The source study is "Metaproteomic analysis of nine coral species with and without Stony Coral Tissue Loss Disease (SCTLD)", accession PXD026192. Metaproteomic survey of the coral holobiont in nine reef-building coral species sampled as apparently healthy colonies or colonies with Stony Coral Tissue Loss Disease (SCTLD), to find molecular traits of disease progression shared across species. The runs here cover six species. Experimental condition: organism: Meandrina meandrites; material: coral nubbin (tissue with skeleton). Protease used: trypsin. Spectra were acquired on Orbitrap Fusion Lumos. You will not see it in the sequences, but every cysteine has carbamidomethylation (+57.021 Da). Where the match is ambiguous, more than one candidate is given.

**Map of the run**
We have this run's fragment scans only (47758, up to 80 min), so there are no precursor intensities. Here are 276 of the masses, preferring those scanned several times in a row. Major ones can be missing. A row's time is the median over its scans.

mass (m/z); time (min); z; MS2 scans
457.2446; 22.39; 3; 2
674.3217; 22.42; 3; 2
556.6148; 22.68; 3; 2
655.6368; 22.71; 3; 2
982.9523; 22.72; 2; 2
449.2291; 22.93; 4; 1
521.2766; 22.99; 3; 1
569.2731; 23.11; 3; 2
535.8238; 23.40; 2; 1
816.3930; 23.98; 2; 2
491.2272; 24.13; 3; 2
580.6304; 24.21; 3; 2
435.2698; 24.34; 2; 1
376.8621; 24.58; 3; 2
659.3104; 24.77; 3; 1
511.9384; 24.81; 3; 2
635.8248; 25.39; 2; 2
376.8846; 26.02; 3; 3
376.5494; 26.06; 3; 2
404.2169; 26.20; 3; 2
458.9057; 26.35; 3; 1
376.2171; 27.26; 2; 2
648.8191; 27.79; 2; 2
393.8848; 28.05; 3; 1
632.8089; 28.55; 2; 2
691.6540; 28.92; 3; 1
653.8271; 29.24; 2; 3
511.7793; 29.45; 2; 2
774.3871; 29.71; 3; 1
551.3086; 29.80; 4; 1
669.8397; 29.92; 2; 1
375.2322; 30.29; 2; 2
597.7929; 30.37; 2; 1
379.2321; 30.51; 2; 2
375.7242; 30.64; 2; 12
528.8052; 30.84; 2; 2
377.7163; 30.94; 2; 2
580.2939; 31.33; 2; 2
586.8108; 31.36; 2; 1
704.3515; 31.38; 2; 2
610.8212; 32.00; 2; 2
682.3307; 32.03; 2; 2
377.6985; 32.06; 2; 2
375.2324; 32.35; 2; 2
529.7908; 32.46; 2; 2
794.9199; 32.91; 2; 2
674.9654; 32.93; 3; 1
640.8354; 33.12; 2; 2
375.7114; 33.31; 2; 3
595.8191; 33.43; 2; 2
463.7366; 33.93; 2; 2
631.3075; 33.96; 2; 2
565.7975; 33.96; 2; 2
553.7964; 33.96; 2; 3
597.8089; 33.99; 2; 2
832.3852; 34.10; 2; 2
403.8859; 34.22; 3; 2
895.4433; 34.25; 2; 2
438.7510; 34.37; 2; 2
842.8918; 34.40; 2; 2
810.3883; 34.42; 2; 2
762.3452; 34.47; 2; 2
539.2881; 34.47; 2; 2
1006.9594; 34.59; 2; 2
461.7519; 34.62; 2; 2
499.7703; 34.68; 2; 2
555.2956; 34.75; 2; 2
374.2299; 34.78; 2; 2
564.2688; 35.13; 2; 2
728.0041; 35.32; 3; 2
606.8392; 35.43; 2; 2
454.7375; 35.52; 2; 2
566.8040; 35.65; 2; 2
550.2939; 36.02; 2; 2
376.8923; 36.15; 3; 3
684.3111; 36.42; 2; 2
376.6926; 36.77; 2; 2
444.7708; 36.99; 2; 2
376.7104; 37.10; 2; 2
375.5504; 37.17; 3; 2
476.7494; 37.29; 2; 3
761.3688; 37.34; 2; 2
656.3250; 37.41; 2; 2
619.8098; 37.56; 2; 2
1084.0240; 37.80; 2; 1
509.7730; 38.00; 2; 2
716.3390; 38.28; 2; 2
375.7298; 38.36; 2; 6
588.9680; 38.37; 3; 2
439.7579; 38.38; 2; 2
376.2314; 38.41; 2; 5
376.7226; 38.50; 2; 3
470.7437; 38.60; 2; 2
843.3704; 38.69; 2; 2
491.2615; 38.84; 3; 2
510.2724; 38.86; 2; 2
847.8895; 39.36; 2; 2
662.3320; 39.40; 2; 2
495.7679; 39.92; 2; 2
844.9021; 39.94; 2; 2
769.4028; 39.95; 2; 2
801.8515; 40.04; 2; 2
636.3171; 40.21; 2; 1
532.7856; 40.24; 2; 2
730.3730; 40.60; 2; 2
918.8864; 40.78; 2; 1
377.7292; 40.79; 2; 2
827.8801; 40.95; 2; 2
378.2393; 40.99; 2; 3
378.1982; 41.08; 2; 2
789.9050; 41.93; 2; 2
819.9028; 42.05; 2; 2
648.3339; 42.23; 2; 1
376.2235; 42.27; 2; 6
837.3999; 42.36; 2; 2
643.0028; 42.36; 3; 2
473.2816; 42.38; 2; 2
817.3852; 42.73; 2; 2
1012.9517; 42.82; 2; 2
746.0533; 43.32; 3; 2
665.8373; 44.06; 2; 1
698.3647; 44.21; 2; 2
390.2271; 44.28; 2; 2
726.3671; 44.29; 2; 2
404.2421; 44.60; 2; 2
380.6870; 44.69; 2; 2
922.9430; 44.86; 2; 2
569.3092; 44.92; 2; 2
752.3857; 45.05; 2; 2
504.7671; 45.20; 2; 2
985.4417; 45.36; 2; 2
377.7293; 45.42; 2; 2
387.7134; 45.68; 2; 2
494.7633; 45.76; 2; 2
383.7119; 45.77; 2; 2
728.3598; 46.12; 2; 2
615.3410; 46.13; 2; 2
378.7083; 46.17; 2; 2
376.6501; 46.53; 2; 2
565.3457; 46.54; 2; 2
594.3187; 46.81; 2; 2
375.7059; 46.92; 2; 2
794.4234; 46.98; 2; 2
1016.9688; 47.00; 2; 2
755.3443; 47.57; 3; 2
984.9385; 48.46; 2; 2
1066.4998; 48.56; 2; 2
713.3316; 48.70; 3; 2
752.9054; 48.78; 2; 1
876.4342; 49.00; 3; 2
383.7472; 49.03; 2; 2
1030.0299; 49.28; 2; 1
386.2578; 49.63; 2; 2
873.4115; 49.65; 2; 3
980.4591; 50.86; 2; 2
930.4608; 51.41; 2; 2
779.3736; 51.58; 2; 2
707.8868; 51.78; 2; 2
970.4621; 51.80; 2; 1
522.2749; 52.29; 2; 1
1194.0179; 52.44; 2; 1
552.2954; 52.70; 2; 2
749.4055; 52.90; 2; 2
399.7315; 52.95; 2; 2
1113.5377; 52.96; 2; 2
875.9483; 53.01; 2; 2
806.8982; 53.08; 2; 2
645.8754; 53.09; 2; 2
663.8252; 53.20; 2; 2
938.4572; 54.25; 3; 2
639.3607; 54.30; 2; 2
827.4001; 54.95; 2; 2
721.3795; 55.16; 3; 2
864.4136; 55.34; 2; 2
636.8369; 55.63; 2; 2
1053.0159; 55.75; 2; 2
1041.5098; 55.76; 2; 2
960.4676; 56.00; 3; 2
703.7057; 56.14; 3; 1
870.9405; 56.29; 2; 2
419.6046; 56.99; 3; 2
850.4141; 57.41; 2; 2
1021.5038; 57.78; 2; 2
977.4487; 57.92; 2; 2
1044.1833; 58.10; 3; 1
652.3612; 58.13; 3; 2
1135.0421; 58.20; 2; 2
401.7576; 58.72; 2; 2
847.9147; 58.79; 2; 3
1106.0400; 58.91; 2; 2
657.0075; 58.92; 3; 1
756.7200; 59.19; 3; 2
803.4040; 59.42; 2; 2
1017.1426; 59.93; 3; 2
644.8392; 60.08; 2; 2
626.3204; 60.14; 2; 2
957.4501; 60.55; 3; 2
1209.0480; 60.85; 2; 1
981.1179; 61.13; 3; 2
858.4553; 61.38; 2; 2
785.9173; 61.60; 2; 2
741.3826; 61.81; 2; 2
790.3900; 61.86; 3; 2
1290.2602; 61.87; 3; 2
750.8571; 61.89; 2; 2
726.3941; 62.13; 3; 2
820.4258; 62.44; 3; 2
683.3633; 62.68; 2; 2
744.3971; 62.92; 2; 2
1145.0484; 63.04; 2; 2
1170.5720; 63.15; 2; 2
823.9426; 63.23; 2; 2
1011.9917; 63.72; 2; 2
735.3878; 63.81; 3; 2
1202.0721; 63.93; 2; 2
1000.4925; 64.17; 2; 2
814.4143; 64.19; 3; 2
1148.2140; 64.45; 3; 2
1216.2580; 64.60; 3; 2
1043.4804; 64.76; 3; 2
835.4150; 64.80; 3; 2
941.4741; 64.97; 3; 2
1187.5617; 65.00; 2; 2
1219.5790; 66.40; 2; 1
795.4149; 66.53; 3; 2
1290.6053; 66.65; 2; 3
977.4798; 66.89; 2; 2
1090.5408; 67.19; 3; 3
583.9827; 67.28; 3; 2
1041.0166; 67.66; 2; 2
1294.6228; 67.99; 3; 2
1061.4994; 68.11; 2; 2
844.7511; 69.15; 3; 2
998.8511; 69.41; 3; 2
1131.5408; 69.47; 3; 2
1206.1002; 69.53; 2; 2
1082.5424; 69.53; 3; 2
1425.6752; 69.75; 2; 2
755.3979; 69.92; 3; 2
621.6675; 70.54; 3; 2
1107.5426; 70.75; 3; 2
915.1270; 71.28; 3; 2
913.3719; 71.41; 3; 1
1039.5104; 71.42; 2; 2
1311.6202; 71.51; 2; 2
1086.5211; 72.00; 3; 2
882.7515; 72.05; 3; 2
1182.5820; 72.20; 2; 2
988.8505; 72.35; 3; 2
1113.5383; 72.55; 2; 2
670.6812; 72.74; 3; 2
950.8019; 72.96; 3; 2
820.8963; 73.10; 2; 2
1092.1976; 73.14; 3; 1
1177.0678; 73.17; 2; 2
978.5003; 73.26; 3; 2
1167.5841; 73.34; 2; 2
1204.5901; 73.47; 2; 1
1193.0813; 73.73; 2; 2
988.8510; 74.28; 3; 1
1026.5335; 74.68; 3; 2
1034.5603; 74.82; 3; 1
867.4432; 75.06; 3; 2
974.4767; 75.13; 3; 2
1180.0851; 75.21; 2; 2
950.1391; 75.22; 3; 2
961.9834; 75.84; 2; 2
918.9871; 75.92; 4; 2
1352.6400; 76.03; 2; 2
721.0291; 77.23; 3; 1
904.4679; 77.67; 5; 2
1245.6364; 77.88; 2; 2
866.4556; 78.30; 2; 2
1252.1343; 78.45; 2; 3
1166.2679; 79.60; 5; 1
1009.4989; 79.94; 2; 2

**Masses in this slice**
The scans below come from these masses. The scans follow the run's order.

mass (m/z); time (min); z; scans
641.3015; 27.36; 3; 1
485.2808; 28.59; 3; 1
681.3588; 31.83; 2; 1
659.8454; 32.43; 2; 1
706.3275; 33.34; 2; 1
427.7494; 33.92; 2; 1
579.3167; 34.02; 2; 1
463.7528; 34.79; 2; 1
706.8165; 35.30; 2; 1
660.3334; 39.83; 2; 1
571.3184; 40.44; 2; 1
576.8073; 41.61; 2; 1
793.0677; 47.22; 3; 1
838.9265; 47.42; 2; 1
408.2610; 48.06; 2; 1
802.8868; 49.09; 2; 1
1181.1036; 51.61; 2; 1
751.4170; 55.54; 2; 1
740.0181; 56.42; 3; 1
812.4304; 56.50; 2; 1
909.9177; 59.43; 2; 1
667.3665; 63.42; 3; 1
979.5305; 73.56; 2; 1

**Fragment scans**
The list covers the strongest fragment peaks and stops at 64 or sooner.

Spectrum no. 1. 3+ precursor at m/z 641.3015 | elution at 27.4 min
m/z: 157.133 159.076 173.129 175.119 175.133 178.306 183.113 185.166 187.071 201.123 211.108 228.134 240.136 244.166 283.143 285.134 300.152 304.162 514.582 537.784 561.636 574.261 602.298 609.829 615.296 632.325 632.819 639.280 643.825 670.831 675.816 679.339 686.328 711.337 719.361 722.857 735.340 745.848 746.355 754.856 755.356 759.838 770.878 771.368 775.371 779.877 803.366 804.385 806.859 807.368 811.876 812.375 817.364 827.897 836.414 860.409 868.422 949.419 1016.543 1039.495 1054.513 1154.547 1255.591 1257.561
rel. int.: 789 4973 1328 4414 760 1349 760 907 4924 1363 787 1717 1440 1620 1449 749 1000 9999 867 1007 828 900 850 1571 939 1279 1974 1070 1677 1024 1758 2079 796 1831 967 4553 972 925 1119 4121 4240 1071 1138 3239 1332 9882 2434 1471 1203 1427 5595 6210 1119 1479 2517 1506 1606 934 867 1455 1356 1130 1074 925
Fragment matches: no assignments
Match: not identified

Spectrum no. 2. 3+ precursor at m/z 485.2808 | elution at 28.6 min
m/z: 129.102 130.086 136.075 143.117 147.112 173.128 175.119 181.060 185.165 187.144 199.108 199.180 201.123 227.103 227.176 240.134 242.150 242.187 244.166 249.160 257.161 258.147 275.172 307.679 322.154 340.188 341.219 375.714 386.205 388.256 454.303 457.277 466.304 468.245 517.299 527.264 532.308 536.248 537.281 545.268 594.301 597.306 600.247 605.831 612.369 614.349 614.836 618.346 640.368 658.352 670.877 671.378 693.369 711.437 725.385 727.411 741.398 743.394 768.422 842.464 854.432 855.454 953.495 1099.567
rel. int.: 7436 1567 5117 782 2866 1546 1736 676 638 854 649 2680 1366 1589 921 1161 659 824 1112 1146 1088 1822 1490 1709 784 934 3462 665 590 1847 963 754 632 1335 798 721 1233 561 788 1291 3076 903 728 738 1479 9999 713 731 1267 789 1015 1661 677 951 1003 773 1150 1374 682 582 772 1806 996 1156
Fragment matches:
y1-H2O	129.10
y1-NH3	130.09
y1	147.11
a2	199.18
b2	227.18
y2-H2O	257.16
y2-NH3	258.15
y2	275.17
y5^2	307.68
internal PEI	340.19
internal KEQ	386.21
y3	388.26
b4-H2O	466.30
internal PEIQ	468.25
y4	517.30
b5	612.37
y5	614.35
y11^2	670.88
y11^2+i	671.38
b6	711.44
y6-H2O	725.39
y6	743.39
y7	842.46
y8-NH3	953.50
y9	1099.57
Match: ILKEQVEPEIQK
Chance of being right: 99%

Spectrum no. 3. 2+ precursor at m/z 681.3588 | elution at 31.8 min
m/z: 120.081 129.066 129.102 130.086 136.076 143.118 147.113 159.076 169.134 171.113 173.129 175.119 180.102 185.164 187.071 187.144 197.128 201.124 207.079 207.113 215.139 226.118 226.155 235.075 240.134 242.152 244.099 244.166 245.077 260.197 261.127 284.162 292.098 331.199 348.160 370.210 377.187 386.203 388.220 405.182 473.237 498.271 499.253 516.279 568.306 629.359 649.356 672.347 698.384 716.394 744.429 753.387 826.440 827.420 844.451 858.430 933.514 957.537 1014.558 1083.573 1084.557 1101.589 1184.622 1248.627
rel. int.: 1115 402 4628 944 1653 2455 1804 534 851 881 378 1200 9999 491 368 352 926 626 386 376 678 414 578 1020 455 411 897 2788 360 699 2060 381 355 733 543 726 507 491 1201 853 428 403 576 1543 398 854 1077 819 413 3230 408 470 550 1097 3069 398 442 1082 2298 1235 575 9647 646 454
Fragment matches:
y1-H2O	129.10
y1-NH3	130.09
internal GL-CO	143.12
y1	147.11
internal GL	171.11
internal SL-CO	173.13
b2-CH4SO	197.13
internal SL	201.12
internal M(ox)S-CO	207.08
y2-H2O	226.16
internal M(ox)S	235.08
internal LQ	242.15
y2	244.17
b2	261.13
b3-CH4SO	284.16
internal M(ox)SG	292.10
y3	331.20
b3	348.16
y4-H2O	370.21
a4	377.19
internal SGLQ	386.20
y4	388.22
b4	405.18
y5-H2O	498.27
y5-NH3	499.25
y5	516.28
y6	629.36
parent-CH4SO^2	649.36
parent-H2O^2	672.35
y7-H2O	698.38
y7	716.39
y8-H2O	826.44
y8-NH3	827.42
y8	844.45
y9	957.54
y10	1014.56
y11-H2O	1083.57
y11-NH3	1084.56
y11	1101.59
y12-CH4SO	1184.62
y12	1248.63
Match: IM(ox)SGLQSLQGSPK
Chance of being right: 99%

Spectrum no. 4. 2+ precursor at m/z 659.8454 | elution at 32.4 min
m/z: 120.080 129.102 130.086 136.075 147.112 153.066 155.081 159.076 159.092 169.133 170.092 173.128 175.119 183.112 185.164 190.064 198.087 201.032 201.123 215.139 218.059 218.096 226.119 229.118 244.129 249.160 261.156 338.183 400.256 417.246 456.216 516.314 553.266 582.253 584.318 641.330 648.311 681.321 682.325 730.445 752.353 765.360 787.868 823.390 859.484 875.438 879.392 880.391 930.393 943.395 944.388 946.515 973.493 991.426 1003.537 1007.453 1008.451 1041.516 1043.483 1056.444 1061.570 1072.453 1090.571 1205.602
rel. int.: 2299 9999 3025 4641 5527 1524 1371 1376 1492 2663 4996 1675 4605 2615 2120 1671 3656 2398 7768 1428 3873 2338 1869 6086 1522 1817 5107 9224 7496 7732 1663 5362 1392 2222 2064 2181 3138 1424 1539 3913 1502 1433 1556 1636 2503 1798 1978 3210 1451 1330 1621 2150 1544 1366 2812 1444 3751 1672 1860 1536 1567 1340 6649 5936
Fragment matches:
y1-H2O	129.10
y1-NH3	130.09
y1	147.11
a2	201.12
b2	229.12
y2-NH3	244.13
y2	261.16
y4	417.25
y5	516.31
y7	730.45
y8	859.48
y9	946.52
y10	1003.54
y11	1090.57
y12	1205.60
Match: IDSGSETIVGVNK
Chance of being right: 99%

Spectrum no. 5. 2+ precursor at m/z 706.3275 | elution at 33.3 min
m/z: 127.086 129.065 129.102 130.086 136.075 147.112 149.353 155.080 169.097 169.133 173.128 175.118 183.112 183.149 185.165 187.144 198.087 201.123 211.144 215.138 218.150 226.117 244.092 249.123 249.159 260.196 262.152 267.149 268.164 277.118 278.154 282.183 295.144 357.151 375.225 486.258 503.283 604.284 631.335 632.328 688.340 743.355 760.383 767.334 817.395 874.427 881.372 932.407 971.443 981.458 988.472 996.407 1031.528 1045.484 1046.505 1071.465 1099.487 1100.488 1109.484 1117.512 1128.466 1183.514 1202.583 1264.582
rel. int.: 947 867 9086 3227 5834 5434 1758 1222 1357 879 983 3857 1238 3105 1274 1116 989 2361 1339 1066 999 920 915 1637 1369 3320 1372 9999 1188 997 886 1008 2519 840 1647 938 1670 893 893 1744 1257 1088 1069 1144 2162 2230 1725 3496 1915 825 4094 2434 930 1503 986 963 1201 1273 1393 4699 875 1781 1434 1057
Fragment matches:
y1-H2O	129.10
y1-NH3	130.09
y1	147.11
y2	260.20
a2	267.15
b2	295.14
internal NNQ	357.15
y3	375.23
y4-NH3	486.26
y4	503.28
y5	632.33
y6-NH3	743.36
y6	760.38
y7	874.43
y8-NH3	971.44
y8	988.47
y9-NH3	1100.49
y9	1117.51
y10	1264.58
Match: FFENNQEQDLK
Chance of being right: 99%

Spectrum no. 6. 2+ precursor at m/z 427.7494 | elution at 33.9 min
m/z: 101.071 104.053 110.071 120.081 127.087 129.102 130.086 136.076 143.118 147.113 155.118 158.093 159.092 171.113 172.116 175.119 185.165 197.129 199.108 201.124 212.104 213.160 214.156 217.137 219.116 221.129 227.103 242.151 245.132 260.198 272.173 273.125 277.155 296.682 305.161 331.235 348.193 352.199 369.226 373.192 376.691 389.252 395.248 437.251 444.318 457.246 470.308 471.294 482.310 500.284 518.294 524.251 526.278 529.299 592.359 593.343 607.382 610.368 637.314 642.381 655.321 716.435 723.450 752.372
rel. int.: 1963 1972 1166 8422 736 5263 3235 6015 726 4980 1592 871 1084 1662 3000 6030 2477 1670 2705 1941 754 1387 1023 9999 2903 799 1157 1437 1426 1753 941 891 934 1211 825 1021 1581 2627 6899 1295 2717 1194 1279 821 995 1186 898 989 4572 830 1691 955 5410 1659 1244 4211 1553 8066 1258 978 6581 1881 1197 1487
Fragment matches:
imm M	104.05
y1-H2O	129.10
y1-NH3	130.09
imm Y	136.08
y1	147.11
a2	219.12
y2	260.20
y3	331.24
parent-CH4SO^2	395.25
y4	444.32
y5	607.38
Match: M(ox)VYLAIK via the M+1 peak
Chance of being right: 90%

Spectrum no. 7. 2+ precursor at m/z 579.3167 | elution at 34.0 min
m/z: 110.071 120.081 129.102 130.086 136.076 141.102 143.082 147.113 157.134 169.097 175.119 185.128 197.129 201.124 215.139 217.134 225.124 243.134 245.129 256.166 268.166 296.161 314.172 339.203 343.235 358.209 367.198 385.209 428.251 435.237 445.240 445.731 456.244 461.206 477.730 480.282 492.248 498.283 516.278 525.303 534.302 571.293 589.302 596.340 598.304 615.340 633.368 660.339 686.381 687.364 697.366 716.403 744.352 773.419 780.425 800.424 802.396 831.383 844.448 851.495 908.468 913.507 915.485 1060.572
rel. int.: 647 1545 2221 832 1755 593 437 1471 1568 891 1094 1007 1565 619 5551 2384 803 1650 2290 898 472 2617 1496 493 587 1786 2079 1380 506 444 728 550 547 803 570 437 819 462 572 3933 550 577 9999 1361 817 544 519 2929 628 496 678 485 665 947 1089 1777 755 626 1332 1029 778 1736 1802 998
Fragment matches:
y1-H2O	129.10
y1-NH3	130.09
internal AP-CO	141.10
internal AA	143.08
y1	147.11
internal IA-CO	157.13
internal AP	169.10
internal IA	185.13
a2	215.14
b2-H2O	225.12
b2	243.13
internal IAA	256.17
b3-H2O	296.16
b3	314.17
b4-H2O	367.20
b4	385.21
y4-CH4SO	428.25
b5-H2O	480.28
y4	492.25
y5-CH4SO	525.30
y5-H2O	571.29
y5	589.30
y6-CH4SO	596.34
y6	660.34
y7	773.42
y9-CH4SO	851.50
Match: EIAALAPPTM(ox)K
Chance of being right: 99%

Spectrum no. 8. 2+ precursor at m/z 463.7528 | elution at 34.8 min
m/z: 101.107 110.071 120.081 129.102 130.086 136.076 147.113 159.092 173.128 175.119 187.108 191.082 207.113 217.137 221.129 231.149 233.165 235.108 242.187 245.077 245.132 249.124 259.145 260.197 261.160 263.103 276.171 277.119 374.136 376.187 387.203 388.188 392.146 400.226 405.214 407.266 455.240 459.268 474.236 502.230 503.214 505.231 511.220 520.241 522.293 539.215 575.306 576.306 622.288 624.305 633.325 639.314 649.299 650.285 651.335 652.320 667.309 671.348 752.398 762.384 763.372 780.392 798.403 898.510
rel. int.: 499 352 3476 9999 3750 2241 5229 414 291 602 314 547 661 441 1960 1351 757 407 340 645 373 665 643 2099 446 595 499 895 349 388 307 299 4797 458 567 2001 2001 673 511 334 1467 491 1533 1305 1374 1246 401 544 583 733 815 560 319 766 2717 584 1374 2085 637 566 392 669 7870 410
Fragment matches:
a1	101.11
imm F	120.08
y1-H2O	129.10
y1-NH3	130.09
y1	147.11
internal FL-CO	233.17
internal DF-CO	235.11
y2-H2O	242.19
internal ED	245.08
internal FE-CO	249.12
b2-NH3	259.15
y2	260.20
internal FL	261.16
internal DF	263.10
b2	276.17
internal FE	277.12
internal FED-H2O	374.14
internal DFL	376.19
b3-H2O	387.20
b3-NH3	388.19
internal FED	392.15
b3	405.21
y3	407.27
parent-NH3^2	455.24
b4-H2O	502.23
b4-NH3	503.21
internal EDFL	505.23
b4	520.24
y4	522.29
internal FEDF	539.22
y5-H2O	633.33
a5	639.31
b5-H2O	649.30
b5-NH3	650.29
y5	651.34
b5	667.31
a6	752.40
b6-H2O	762.38
b6-NH3	763.37
b6	780.39
y6	798.40
Match: KFEDFLK
Chance of being right: 99%

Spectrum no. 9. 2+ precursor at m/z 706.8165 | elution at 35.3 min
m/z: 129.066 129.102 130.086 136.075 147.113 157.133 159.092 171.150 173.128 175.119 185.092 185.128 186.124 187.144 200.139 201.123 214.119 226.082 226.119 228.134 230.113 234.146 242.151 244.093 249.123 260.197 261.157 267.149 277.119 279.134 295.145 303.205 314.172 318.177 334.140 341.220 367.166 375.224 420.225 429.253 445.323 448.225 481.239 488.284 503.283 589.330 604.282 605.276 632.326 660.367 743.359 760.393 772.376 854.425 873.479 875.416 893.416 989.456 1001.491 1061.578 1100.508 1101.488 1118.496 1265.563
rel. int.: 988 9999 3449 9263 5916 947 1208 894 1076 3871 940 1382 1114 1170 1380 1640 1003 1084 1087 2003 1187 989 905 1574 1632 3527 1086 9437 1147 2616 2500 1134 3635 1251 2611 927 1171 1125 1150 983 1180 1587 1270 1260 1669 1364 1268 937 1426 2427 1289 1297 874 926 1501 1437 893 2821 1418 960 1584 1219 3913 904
Against scan 5, this peptide measures about 0.98 Da heavier. The peaks in common include scan 5's b2, y1, y2, y3, y4, y5 and y6. Shifted by that mass: scan 5's y7 to 875.42, y8 to 989.46, y9 to 1118.50, y10 to 1265.56.
Fragment matches:
y1-H2O	129.10
y1-NH3	130.09
y1	147.11
y2	260.20
a2	267.15
b2	295.15
y3	375.22
y4	503.28
y5	632.33
y6-NH3	743.36
y6	760.39
y7	875.42
y8	989.46
y9	1118.50
y10	1265.56
Match: FFENN(deam)QEQDLK
Chance of being right: 95%

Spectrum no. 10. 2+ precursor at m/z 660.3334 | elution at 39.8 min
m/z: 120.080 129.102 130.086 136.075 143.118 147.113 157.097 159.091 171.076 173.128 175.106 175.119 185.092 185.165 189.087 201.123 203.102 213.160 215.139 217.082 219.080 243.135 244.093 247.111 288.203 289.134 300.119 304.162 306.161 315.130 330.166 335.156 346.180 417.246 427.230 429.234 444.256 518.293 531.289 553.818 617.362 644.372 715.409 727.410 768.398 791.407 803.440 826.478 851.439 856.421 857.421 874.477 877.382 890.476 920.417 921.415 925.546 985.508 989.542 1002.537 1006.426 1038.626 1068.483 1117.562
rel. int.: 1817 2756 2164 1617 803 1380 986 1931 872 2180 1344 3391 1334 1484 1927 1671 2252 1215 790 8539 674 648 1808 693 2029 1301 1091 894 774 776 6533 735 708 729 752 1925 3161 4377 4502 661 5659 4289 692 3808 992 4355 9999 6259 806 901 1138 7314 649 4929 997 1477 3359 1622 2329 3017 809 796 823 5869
Fragment matches: no assignments
Match: unidentified

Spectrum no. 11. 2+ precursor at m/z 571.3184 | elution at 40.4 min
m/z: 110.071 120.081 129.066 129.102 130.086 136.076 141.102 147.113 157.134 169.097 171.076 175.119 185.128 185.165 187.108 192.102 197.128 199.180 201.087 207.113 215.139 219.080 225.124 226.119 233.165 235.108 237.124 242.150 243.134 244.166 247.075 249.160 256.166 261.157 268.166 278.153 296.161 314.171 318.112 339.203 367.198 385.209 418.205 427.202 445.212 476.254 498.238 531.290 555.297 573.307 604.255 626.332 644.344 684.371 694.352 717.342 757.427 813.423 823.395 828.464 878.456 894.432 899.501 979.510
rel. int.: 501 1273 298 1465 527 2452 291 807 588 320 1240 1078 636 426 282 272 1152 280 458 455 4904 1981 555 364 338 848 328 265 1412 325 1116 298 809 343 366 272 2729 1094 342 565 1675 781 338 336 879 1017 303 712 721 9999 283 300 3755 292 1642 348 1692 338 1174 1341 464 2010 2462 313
Relative to scan 7, this peptide measures about 16.00 Da lighter. Shared peaks include that scan's b2, b3, b4 and y1. Moved by the same mass: scan 7's y4 to 476.25, y5 to 573.31, y6 to 644.34, y7 to 757.43.
Fragment matches:
y1-H2O	129.10
y1-NH3	130.09
internal AP-CO	141.10
y1	147.11
internal IA-CO	157.13
internal AP	169.10
internal IA	185.13
a2	215.14
b2-H2O	225.12
b2	243.13
internal IAA	256.17
y2	278.15
b3-H2O	296.16
b3	314.17
b4-H2O	367.20
b4	385.21
internal PPTM	427.20
y4	476.25
y5-H2O	555.30
y5	573.31
y6-H2O	626.33
y6	644.34
y7	757.43
y8	828.46
y9	899.50
Match: EIAALAPPTMK
Chance of being right: 99%

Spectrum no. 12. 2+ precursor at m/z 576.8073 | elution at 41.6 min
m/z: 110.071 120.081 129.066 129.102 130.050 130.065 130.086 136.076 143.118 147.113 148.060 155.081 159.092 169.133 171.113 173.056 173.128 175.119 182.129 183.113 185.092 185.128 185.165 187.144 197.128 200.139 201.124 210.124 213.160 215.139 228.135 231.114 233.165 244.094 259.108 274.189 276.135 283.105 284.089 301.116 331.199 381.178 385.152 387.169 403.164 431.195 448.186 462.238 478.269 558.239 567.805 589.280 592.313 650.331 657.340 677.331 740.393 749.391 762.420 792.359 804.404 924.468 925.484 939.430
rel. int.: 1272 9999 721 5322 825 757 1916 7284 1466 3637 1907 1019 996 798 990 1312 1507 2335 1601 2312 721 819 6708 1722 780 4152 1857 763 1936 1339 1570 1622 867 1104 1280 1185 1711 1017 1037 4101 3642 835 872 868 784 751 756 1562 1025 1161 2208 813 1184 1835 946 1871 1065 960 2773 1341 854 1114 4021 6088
Fragment matches:
imm F	120.08
y1-H2O	129.10
y1-NH3	130.09
imm Y	136.08
y1	147.11
a2	200.14
b2-H2O	210.12
b2	228.14
y3	331.20
b4-NH3	431.20
y4	478.27
parent-H2O^2	567.81
y5	592.31
b6-H2O	657.34
y7	762.42
b7-H2O	804.40
y8	925.48
Match: QVYGLNFPSK
Chance of being right: 99%

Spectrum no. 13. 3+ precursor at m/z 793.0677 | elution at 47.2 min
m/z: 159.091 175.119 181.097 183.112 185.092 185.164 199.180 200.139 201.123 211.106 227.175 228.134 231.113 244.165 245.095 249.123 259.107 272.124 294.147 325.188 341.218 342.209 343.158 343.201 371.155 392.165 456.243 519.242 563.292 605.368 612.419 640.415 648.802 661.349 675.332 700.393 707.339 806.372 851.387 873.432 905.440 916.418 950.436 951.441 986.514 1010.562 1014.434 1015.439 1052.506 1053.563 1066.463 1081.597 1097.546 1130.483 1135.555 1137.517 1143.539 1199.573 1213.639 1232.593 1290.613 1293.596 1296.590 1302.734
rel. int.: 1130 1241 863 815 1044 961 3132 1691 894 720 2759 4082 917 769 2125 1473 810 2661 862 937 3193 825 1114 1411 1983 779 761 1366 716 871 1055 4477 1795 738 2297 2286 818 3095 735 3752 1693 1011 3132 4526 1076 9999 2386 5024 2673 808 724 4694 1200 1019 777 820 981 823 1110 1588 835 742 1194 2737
Fragment matches: no assignments
Match: unassigned

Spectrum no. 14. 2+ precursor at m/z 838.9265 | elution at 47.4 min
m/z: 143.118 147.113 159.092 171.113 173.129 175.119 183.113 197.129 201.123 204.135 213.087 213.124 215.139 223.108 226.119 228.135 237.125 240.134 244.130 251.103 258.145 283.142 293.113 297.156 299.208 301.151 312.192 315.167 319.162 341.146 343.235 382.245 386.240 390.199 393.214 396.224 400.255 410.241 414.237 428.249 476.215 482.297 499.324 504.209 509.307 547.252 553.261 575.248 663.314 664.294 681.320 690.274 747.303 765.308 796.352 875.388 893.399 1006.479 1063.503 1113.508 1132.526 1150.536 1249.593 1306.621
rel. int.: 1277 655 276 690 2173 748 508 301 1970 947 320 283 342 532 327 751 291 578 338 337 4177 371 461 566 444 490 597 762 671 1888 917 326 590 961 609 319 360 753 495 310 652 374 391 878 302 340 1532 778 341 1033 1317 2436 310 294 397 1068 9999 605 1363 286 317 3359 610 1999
Fragment matches:
internal LG-CO	143.12
y1	147.11
internal LG	171.11
a2	173.13
b2-H2O	183.11
b2	201.12
y2	204.14
internal PD	213.09
internal GVS-H2O	226.12
internal GIG	228.14
b3-H2O	240.13
internal GVS	244.13
b3	258.15
y3-H2O	301.15
y3	319.16
internal PDQ	341.15
y4	390.20
a5	400.26
b5-H2O	410.24
b5	428.25
internal PDQY	504.21
b6-H2O	509.31
y5	553.26
internal PDQYA	575.25
y6-H2O	663.31
y6-NH3	664.29
y6	681.32
internal PDQYAD	690.27
y7	796.35
y8-H2O	875.39
y8	893.40
y9	1006.48
y10	1063.50
y11-H2O	1132.53
y11	1150.54
y12	1249.59
y13	1306.62
Match: SLGIGVSGIPDQYADGK
Chance of being right: 99%

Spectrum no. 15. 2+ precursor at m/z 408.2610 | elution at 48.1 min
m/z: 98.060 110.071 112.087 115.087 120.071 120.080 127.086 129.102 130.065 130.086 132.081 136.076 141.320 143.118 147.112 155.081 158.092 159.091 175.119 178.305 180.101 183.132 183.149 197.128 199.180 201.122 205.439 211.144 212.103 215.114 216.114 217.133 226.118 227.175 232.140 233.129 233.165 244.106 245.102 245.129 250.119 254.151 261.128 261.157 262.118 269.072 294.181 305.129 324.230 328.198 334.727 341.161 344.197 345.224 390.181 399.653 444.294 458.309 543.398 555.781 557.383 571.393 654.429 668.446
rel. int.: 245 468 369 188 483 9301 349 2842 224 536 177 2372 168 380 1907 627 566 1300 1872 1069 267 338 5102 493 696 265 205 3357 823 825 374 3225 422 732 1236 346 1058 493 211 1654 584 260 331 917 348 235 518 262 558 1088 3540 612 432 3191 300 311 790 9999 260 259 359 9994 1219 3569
Fragment matches:
imm R-NH3	112.09
y1-NH3	158.09
y1	175.12
y2-NH3	215.11
b2-H2O	226.12
y2	232.14
y3-NH3	328.20
y3	345.22
y4	458.31
y5	571.39
Match: KDILLGR via the M+1 peak
Chance of being right: 30%
Next best: KDLLIGR via the M+1 peak, probability 30%; KDILIGR via the M+1 peak, probability 30%

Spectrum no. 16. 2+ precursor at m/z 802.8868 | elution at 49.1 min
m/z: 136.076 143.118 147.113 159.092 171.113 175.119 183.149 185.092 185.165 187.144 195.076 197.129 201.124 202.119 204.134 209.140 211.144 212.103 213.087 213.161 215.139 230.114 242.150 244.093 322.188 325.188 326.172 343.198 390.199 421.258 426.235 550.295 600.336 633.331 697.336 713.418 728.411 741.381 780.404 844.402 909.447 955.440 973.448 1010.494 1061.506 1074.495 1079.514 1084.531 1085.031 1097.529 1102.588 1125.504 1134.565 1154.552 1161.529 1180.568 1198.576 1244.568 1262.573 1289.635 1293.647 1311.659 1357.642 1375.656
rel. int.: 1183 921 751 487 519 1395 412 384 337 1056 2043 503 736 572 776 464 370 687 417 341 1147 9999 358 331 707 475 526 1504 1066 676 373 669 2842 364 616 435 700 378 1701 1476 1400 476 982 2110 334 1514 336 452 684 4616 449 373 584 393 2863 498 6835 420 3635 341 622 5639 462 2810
Fragment matches:
y1	175.12
internal LT-CO	187.14
internal LT-H2O	197.13
a2	202.12
b2-H2O	212.10
b2-NH3	213.09
internal LT	215.14
b2	230.11
internal QL	242.15
y2	322.19
b3-H2O	325.19
b3-NH3	326.17
b3	343.20
y3	421.26
b4-H2O	426.24
y4	550.30
y5	697.34
y6-CH4SO	780.40
y6	844.40
y7-CH4SO	909.45
y7-H2O	955.44
y7	973.45
y8-CH4SO	1010.49
y8	1074.50
y9-CH4SO	1097.53
y9	1161.53
y10-CH4SO	1198.58
y10-H2O	1244.57
y10	1262.57
y11-CH4SO	1311.66
y11-H2O	1357.64
y11	1375.66
Match: TQLTSTEFM(ox)EVFR
Chance of being right: 99%

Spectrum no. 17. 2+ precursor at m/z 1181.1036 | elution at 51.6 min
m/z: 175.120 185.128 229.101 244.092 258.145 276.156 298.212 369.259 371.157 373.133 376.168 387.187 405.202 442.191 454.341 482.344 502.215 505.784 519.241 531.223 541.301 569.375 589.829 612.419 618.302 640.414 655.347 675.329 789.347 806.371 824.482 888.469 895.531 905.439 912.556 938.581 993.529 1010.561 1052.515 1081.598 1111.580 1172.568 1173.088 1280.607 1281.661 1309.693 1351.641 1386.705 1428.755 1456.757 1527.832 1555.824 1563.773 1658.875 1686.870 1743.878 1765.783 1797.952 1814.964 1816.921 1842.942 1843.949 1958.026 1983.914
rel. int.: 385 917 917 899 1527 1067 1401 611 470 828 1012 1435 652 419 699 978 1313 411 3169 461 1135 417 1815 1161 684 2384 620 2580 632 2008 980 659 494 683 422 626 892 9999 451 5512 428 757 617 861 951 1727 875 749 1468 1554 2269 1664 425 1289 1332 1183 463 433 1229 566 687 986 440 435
Fragment matches: no assignments
Match: none found

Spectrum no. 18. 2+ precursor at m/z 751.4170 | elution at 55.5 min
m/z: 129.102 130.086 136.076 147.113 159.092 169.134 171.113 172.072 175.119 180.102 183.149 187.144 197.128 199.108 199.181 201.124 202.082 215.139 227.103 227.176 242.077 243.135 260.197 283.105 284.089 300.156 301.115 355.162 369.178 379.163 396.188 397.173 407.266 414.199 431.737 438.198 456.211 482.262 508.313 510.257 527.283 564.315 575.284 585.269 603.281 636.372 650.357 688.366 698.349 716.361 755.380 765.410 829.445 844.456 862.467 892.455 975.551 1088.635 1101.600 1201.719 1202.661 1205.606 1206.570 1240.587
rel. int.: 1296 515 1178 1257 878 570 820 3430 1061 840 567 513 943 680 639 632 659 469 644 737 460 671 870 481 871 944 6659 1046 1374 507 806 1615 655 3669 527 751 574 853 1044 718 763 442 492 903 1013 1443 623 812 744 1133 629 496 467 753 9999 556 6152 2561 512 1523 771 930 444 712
Fragment matches:
y1-H2O	129.10
y1-NH3	130.09
y1	147.11
b2	172.07
internal PE-CO	199.11
internal LI-CO	199.18
internal EL-CO	215.14
internal PE	227.10
internal LI	227.18
internal EL	243.14
y2	260.20
b3-H2O	283.11
b3-NH3	284.09
internal GEL	300.16
b3	301.12
internal PEGA	355.16
b4-H2O	396.19
b4-NH3	397.17
y3	407.27
b4	414.20
y8^2	431.74
internal PEGAT	456.21
y4	508.31
b5-NH3	510.26
b5	527.28
internal PEGATF	603.28
y6	636.37
y7	765.41
y8-H2O	844.46
y8	862.47
y9	975.55
y10	1088.64
y11	1201.72
Match: NGELILPEGATFLK
Chance of being right: 99%

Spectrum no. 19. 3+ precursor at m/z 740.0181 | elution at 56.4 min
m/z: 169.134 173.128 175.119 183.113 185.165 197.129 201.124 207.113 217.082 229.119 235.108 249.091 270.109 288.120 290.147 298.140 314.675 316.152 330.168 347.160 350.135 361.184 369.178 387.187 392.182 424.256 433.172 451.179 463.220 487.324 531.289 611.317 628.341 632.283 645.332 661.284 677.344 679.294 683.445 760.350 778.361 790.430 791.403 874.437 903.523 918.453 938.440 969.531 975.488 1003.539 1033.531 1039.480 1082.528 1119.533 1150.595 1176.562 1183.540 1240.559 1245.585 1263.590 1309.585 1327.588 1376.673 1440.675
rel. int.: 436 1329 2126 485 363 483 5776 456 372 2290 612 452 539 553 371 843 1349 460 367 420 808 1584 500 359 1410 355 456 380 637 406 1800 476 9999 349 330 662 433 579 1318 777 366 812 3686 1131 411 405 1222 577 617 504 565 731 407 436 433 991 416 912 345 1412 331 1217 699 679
Fragment matches:
y1	175.12
a2	201.12
internal YA-CO	207.11
internal N(deam)T	217.08
b2	229.12
internal YA	235.11
internal TM(ox)	249.09
internal AN(deam)T-H2O	270.11
internal AN(deam)T	288.12
y2	290.15
internal N(deam)TV-H2O	298.14
y6^2	314.68
internal N(deam)TV	316.15
internal YAN(deam)	350.14
y3	361.18
internal AN(deam)TV	387.19
b3	392.18
internal YAN(deam)T	451.18
b4	463.22
y5	531.29
y6-NH3	611.32
y6	628.34
b6-H2O	661.28
b6	679.29
b7-H2O	760.35
b7	778.36
y7	791.40
y8-CH4SO	874.44
y8	938.44
y9-CH4SO	975.49
y9	1039.48
y12-CH4SO	1176.56
y11	1183.54
y12	1240.56
y13-CH4SO	1263.59
y13-H2O	1309.59
y13	1327.59
y14-CH4SO	1376.67
y14	1440.68
Match: DLYAN(deam)TVLSGGSTM(ox)YPGIADR
Chance of being right: 95%

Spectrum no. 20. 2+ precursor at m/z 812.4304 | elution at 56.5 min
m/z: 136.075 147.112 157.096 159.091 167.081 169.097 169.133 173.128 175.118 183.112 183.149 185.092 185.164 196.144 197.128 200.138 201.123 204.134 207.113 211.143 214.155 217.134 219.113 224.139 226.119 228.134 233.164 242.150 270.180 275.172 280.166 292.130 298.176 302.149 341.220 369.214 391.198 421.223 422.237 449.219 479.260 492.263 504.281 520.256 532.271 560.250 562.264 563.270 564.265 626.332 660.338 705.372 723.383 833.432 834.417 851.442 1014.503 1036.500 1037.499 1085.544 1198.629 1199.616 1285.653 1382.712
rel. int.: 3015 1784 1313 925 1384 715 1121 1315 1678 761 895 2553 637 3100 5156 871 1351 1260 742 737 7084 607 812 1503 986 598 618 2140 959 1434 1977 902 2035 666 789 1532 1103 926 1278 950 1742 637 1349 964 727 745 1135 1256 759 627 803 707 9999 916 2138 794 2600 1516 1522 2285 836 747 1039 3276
Fragment matches:
imm Y	136.08
y1	147.11
internal PS-CO	157.10
internal PS-H2O	167.08
internal SL-CO	173.13
internal SL-H2O	183.11
internal LP-CO	183.15
internal PS	185.09
internal SL	201.12
y2	204.13
internal LP	211.14
a2	214.16
internal FA	219.11
b2-H2O	224.14
internal QP	226.12
b2	242.15
y3	275.17
internal LPS-H2O	280.17
internal YQ	292.13
internal LPS	298.18
internal PFG	302.15
internal PSLA	369.21
y4	422.24
internal PFGF	449.22
y5	479.26
internal PFGFA	520.26
y6	626.33
internal PSLAYQ	660.34
y7	723.38
y8-NH3	834.42
y8	851.44
y9	1014.50
y10	1085.54
y11	1198.63
y12	1285.65
y13	1382.71
Match: QLPSLAYQPFGFAGK
Chance of being right: 99%

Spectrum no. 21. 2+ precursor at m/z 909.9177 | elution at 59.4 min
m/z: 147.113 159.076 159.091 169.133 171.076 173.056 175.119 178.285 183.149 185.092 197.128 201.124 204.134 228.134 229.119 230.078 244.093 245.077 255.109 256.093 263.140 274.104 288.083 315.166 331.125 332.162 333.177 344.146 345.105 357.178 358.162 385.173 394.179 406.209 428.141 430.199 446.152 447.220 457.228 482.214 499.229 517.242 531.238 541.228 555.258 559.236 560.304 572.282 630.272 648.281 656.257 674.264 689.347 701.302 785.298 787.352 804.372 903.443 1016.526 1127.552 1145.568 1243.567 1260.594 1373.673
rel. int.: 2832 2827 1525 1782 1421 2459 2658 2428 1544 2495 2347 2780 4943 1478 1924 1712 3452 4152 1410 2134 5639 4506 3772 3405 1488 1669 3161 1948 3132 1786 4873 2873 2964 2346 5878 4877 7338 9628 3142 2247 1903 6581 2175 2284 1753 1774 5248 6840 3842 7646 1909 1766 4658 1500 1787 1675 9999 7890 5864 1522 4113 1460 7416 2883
Fragment matches:
y1	147.11
b2	159.08
internal GD	173.06
internal DL-CO	201.12
y2	204.13
internal LN	228.13
internal DL	229.12
internal GDG	230.08
internal NE	244.09
internal DE	245.08
b3-H2O	256.09
b3	274.10
internal DGD	288.08
y3-H2O	315.17
b4	331.13
y3	333.18
internal DLD	344.15
internal GDGD	345.11
internal ELN	357.18
internal LDE	358.16
b5-H2O	428.14
b5	446.15
y4	447.22
internal DELV	457.23
a6	531.24
b6-H2O	541.23
b6	559.24
y5	560.30
b7-H2O	656.26
b7	674.26
y6	689.35
b8-H2O	785.30
y7-NH3	787.35
y7	804.37
y8	903.44
y9	1016.53
y10-H2O	1127.55
y10	1145.57
y11-NH3	1243.57
y11	1260.59
y12	1373.67
Match: TGDGDLDELVDELNEGK
Chance of being right: 99%

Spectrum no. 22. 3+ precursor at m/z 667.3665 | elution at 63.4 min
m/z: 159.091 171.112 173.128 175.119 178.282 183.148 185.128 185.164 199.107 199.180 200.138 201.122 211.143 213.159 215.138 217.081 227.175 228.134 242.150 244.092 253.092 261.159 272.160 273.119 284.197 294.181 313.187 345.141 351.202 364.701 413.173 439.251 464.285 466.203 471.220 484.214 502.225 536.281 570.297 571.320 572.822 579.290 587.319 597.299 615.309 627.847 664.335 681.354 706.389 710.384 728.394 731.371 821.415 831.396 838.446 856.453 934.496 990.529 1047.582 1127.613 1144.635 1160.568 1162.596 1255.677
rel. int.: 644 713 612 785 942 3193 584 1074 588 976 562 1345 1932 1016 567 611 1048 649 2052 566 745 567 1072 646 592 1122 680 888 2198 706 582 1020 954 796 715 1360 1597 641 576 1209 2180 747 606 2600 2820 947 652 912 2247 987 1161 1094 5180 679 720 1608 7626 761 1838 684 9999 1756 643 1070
Fragment matches:
internal IG	171.11
internal PL-CO	183.15
internal AL	185.13
internal LL-CO	199.18
internal PL	211.14
internal LL	227.18
internal LQ	242.15
internal SAL	272.16
b4	273.12
y2	294.18
y3	351.20
b6-H2O	413.17
y4	464.29
internal LDNQ	471.22
b7-H2O	484.21
b7	502.23
y10^2	572.82
a8	587.32
b8-H2O	597.30
b8	615.31
y11-H2O^2	627.85
internal PLLDNQ	681.35
y6	706.39
b9-H2O	710.38
b9	728.39
y7	821.42
b10-H2O	838.45
b10	856.45
y8	934.50
y9	1047.58
y10-NH3	1127.61
y10	1144.64
y11-NH3	1255.68
Match: AGGSASALLQPLLDNQIGFK
Chance of being right: 99%

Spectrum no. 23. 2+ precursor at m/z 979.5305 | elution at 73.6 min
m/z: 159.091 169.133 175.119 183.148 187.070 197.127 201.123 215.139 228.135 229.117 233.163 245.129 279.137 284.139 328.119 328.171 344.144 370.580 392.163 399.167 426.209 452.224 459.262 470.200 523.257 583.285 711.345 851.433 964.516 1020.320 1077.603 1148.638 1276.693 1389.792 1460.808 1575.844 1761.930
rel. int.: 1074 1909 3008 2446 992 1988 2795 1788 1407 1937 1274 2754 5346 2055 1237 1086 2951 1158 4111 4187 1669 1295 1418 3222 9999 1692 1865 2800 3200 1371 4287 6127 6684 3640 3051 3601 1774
Fragment matches:
imm W	159.09
a2	169.13
y1	175.12
internal DA	187.07
b2	197.13
internal LS	201.12
internal PW	284.14
internal PWD	399.17
y4	452.22
internal PWDA	470.20
internal PWDAL	583.29
internal PWDALQ	711.35
y8	851.43
y9	964.52
y10	1077.60
y11	1148.64
y12	1276.69
y13	1389.79
y14	1460.81
y15	1575.84
y16	1761.93
Match: VPWDALQALLSQAIYGGR
Chance of being right: 98%

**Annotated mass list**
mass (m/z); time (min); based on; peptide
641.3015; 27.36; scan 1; not assigned
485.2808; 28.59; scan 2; ILKEQVEPEIQK
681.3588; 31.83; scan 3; IM(ox)SGLQSLQGSPK
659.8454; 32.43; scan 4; IDSGSETIVGVNK
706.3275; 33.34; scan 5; FFENNQEQDLK
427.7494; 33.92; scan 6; M(ox)VYLAIK via the M+1 peak
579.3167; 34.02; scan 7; EIAALAPPTM(ox)K
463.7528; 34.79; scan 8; KFEDFLK
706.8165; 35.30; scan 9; FFENN(deam)QEQDLK
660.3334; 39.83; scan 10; not assigned
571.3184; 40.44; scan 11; EIAALAPPTMK
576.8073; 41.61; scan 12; QVYGLNFPSK
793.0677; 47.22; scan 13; not assigned
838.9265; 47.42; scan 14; SLGIGVSGIPDQYADGK
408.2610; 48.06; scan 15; KDILLGR via the M+1 peak (I or L uncertain)
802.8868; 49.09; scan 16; TQLTSTEFM(ox)EVFR
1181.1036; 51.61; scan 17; not assigned
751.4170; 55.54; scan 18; NGELILPEGATFLK
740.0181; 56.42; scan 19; DLYAN(deam)TVLSGGSTM(ox)YPGIADR
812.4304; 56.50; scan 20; QLPSLAYQPFGFAGK
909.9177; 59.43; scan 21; TGDGDLDELVDELNEGK
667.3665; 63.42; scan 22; AGGSASALLQPLLDNQIGFK
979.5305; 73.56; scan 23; VPWDALQALLSQAIYGGR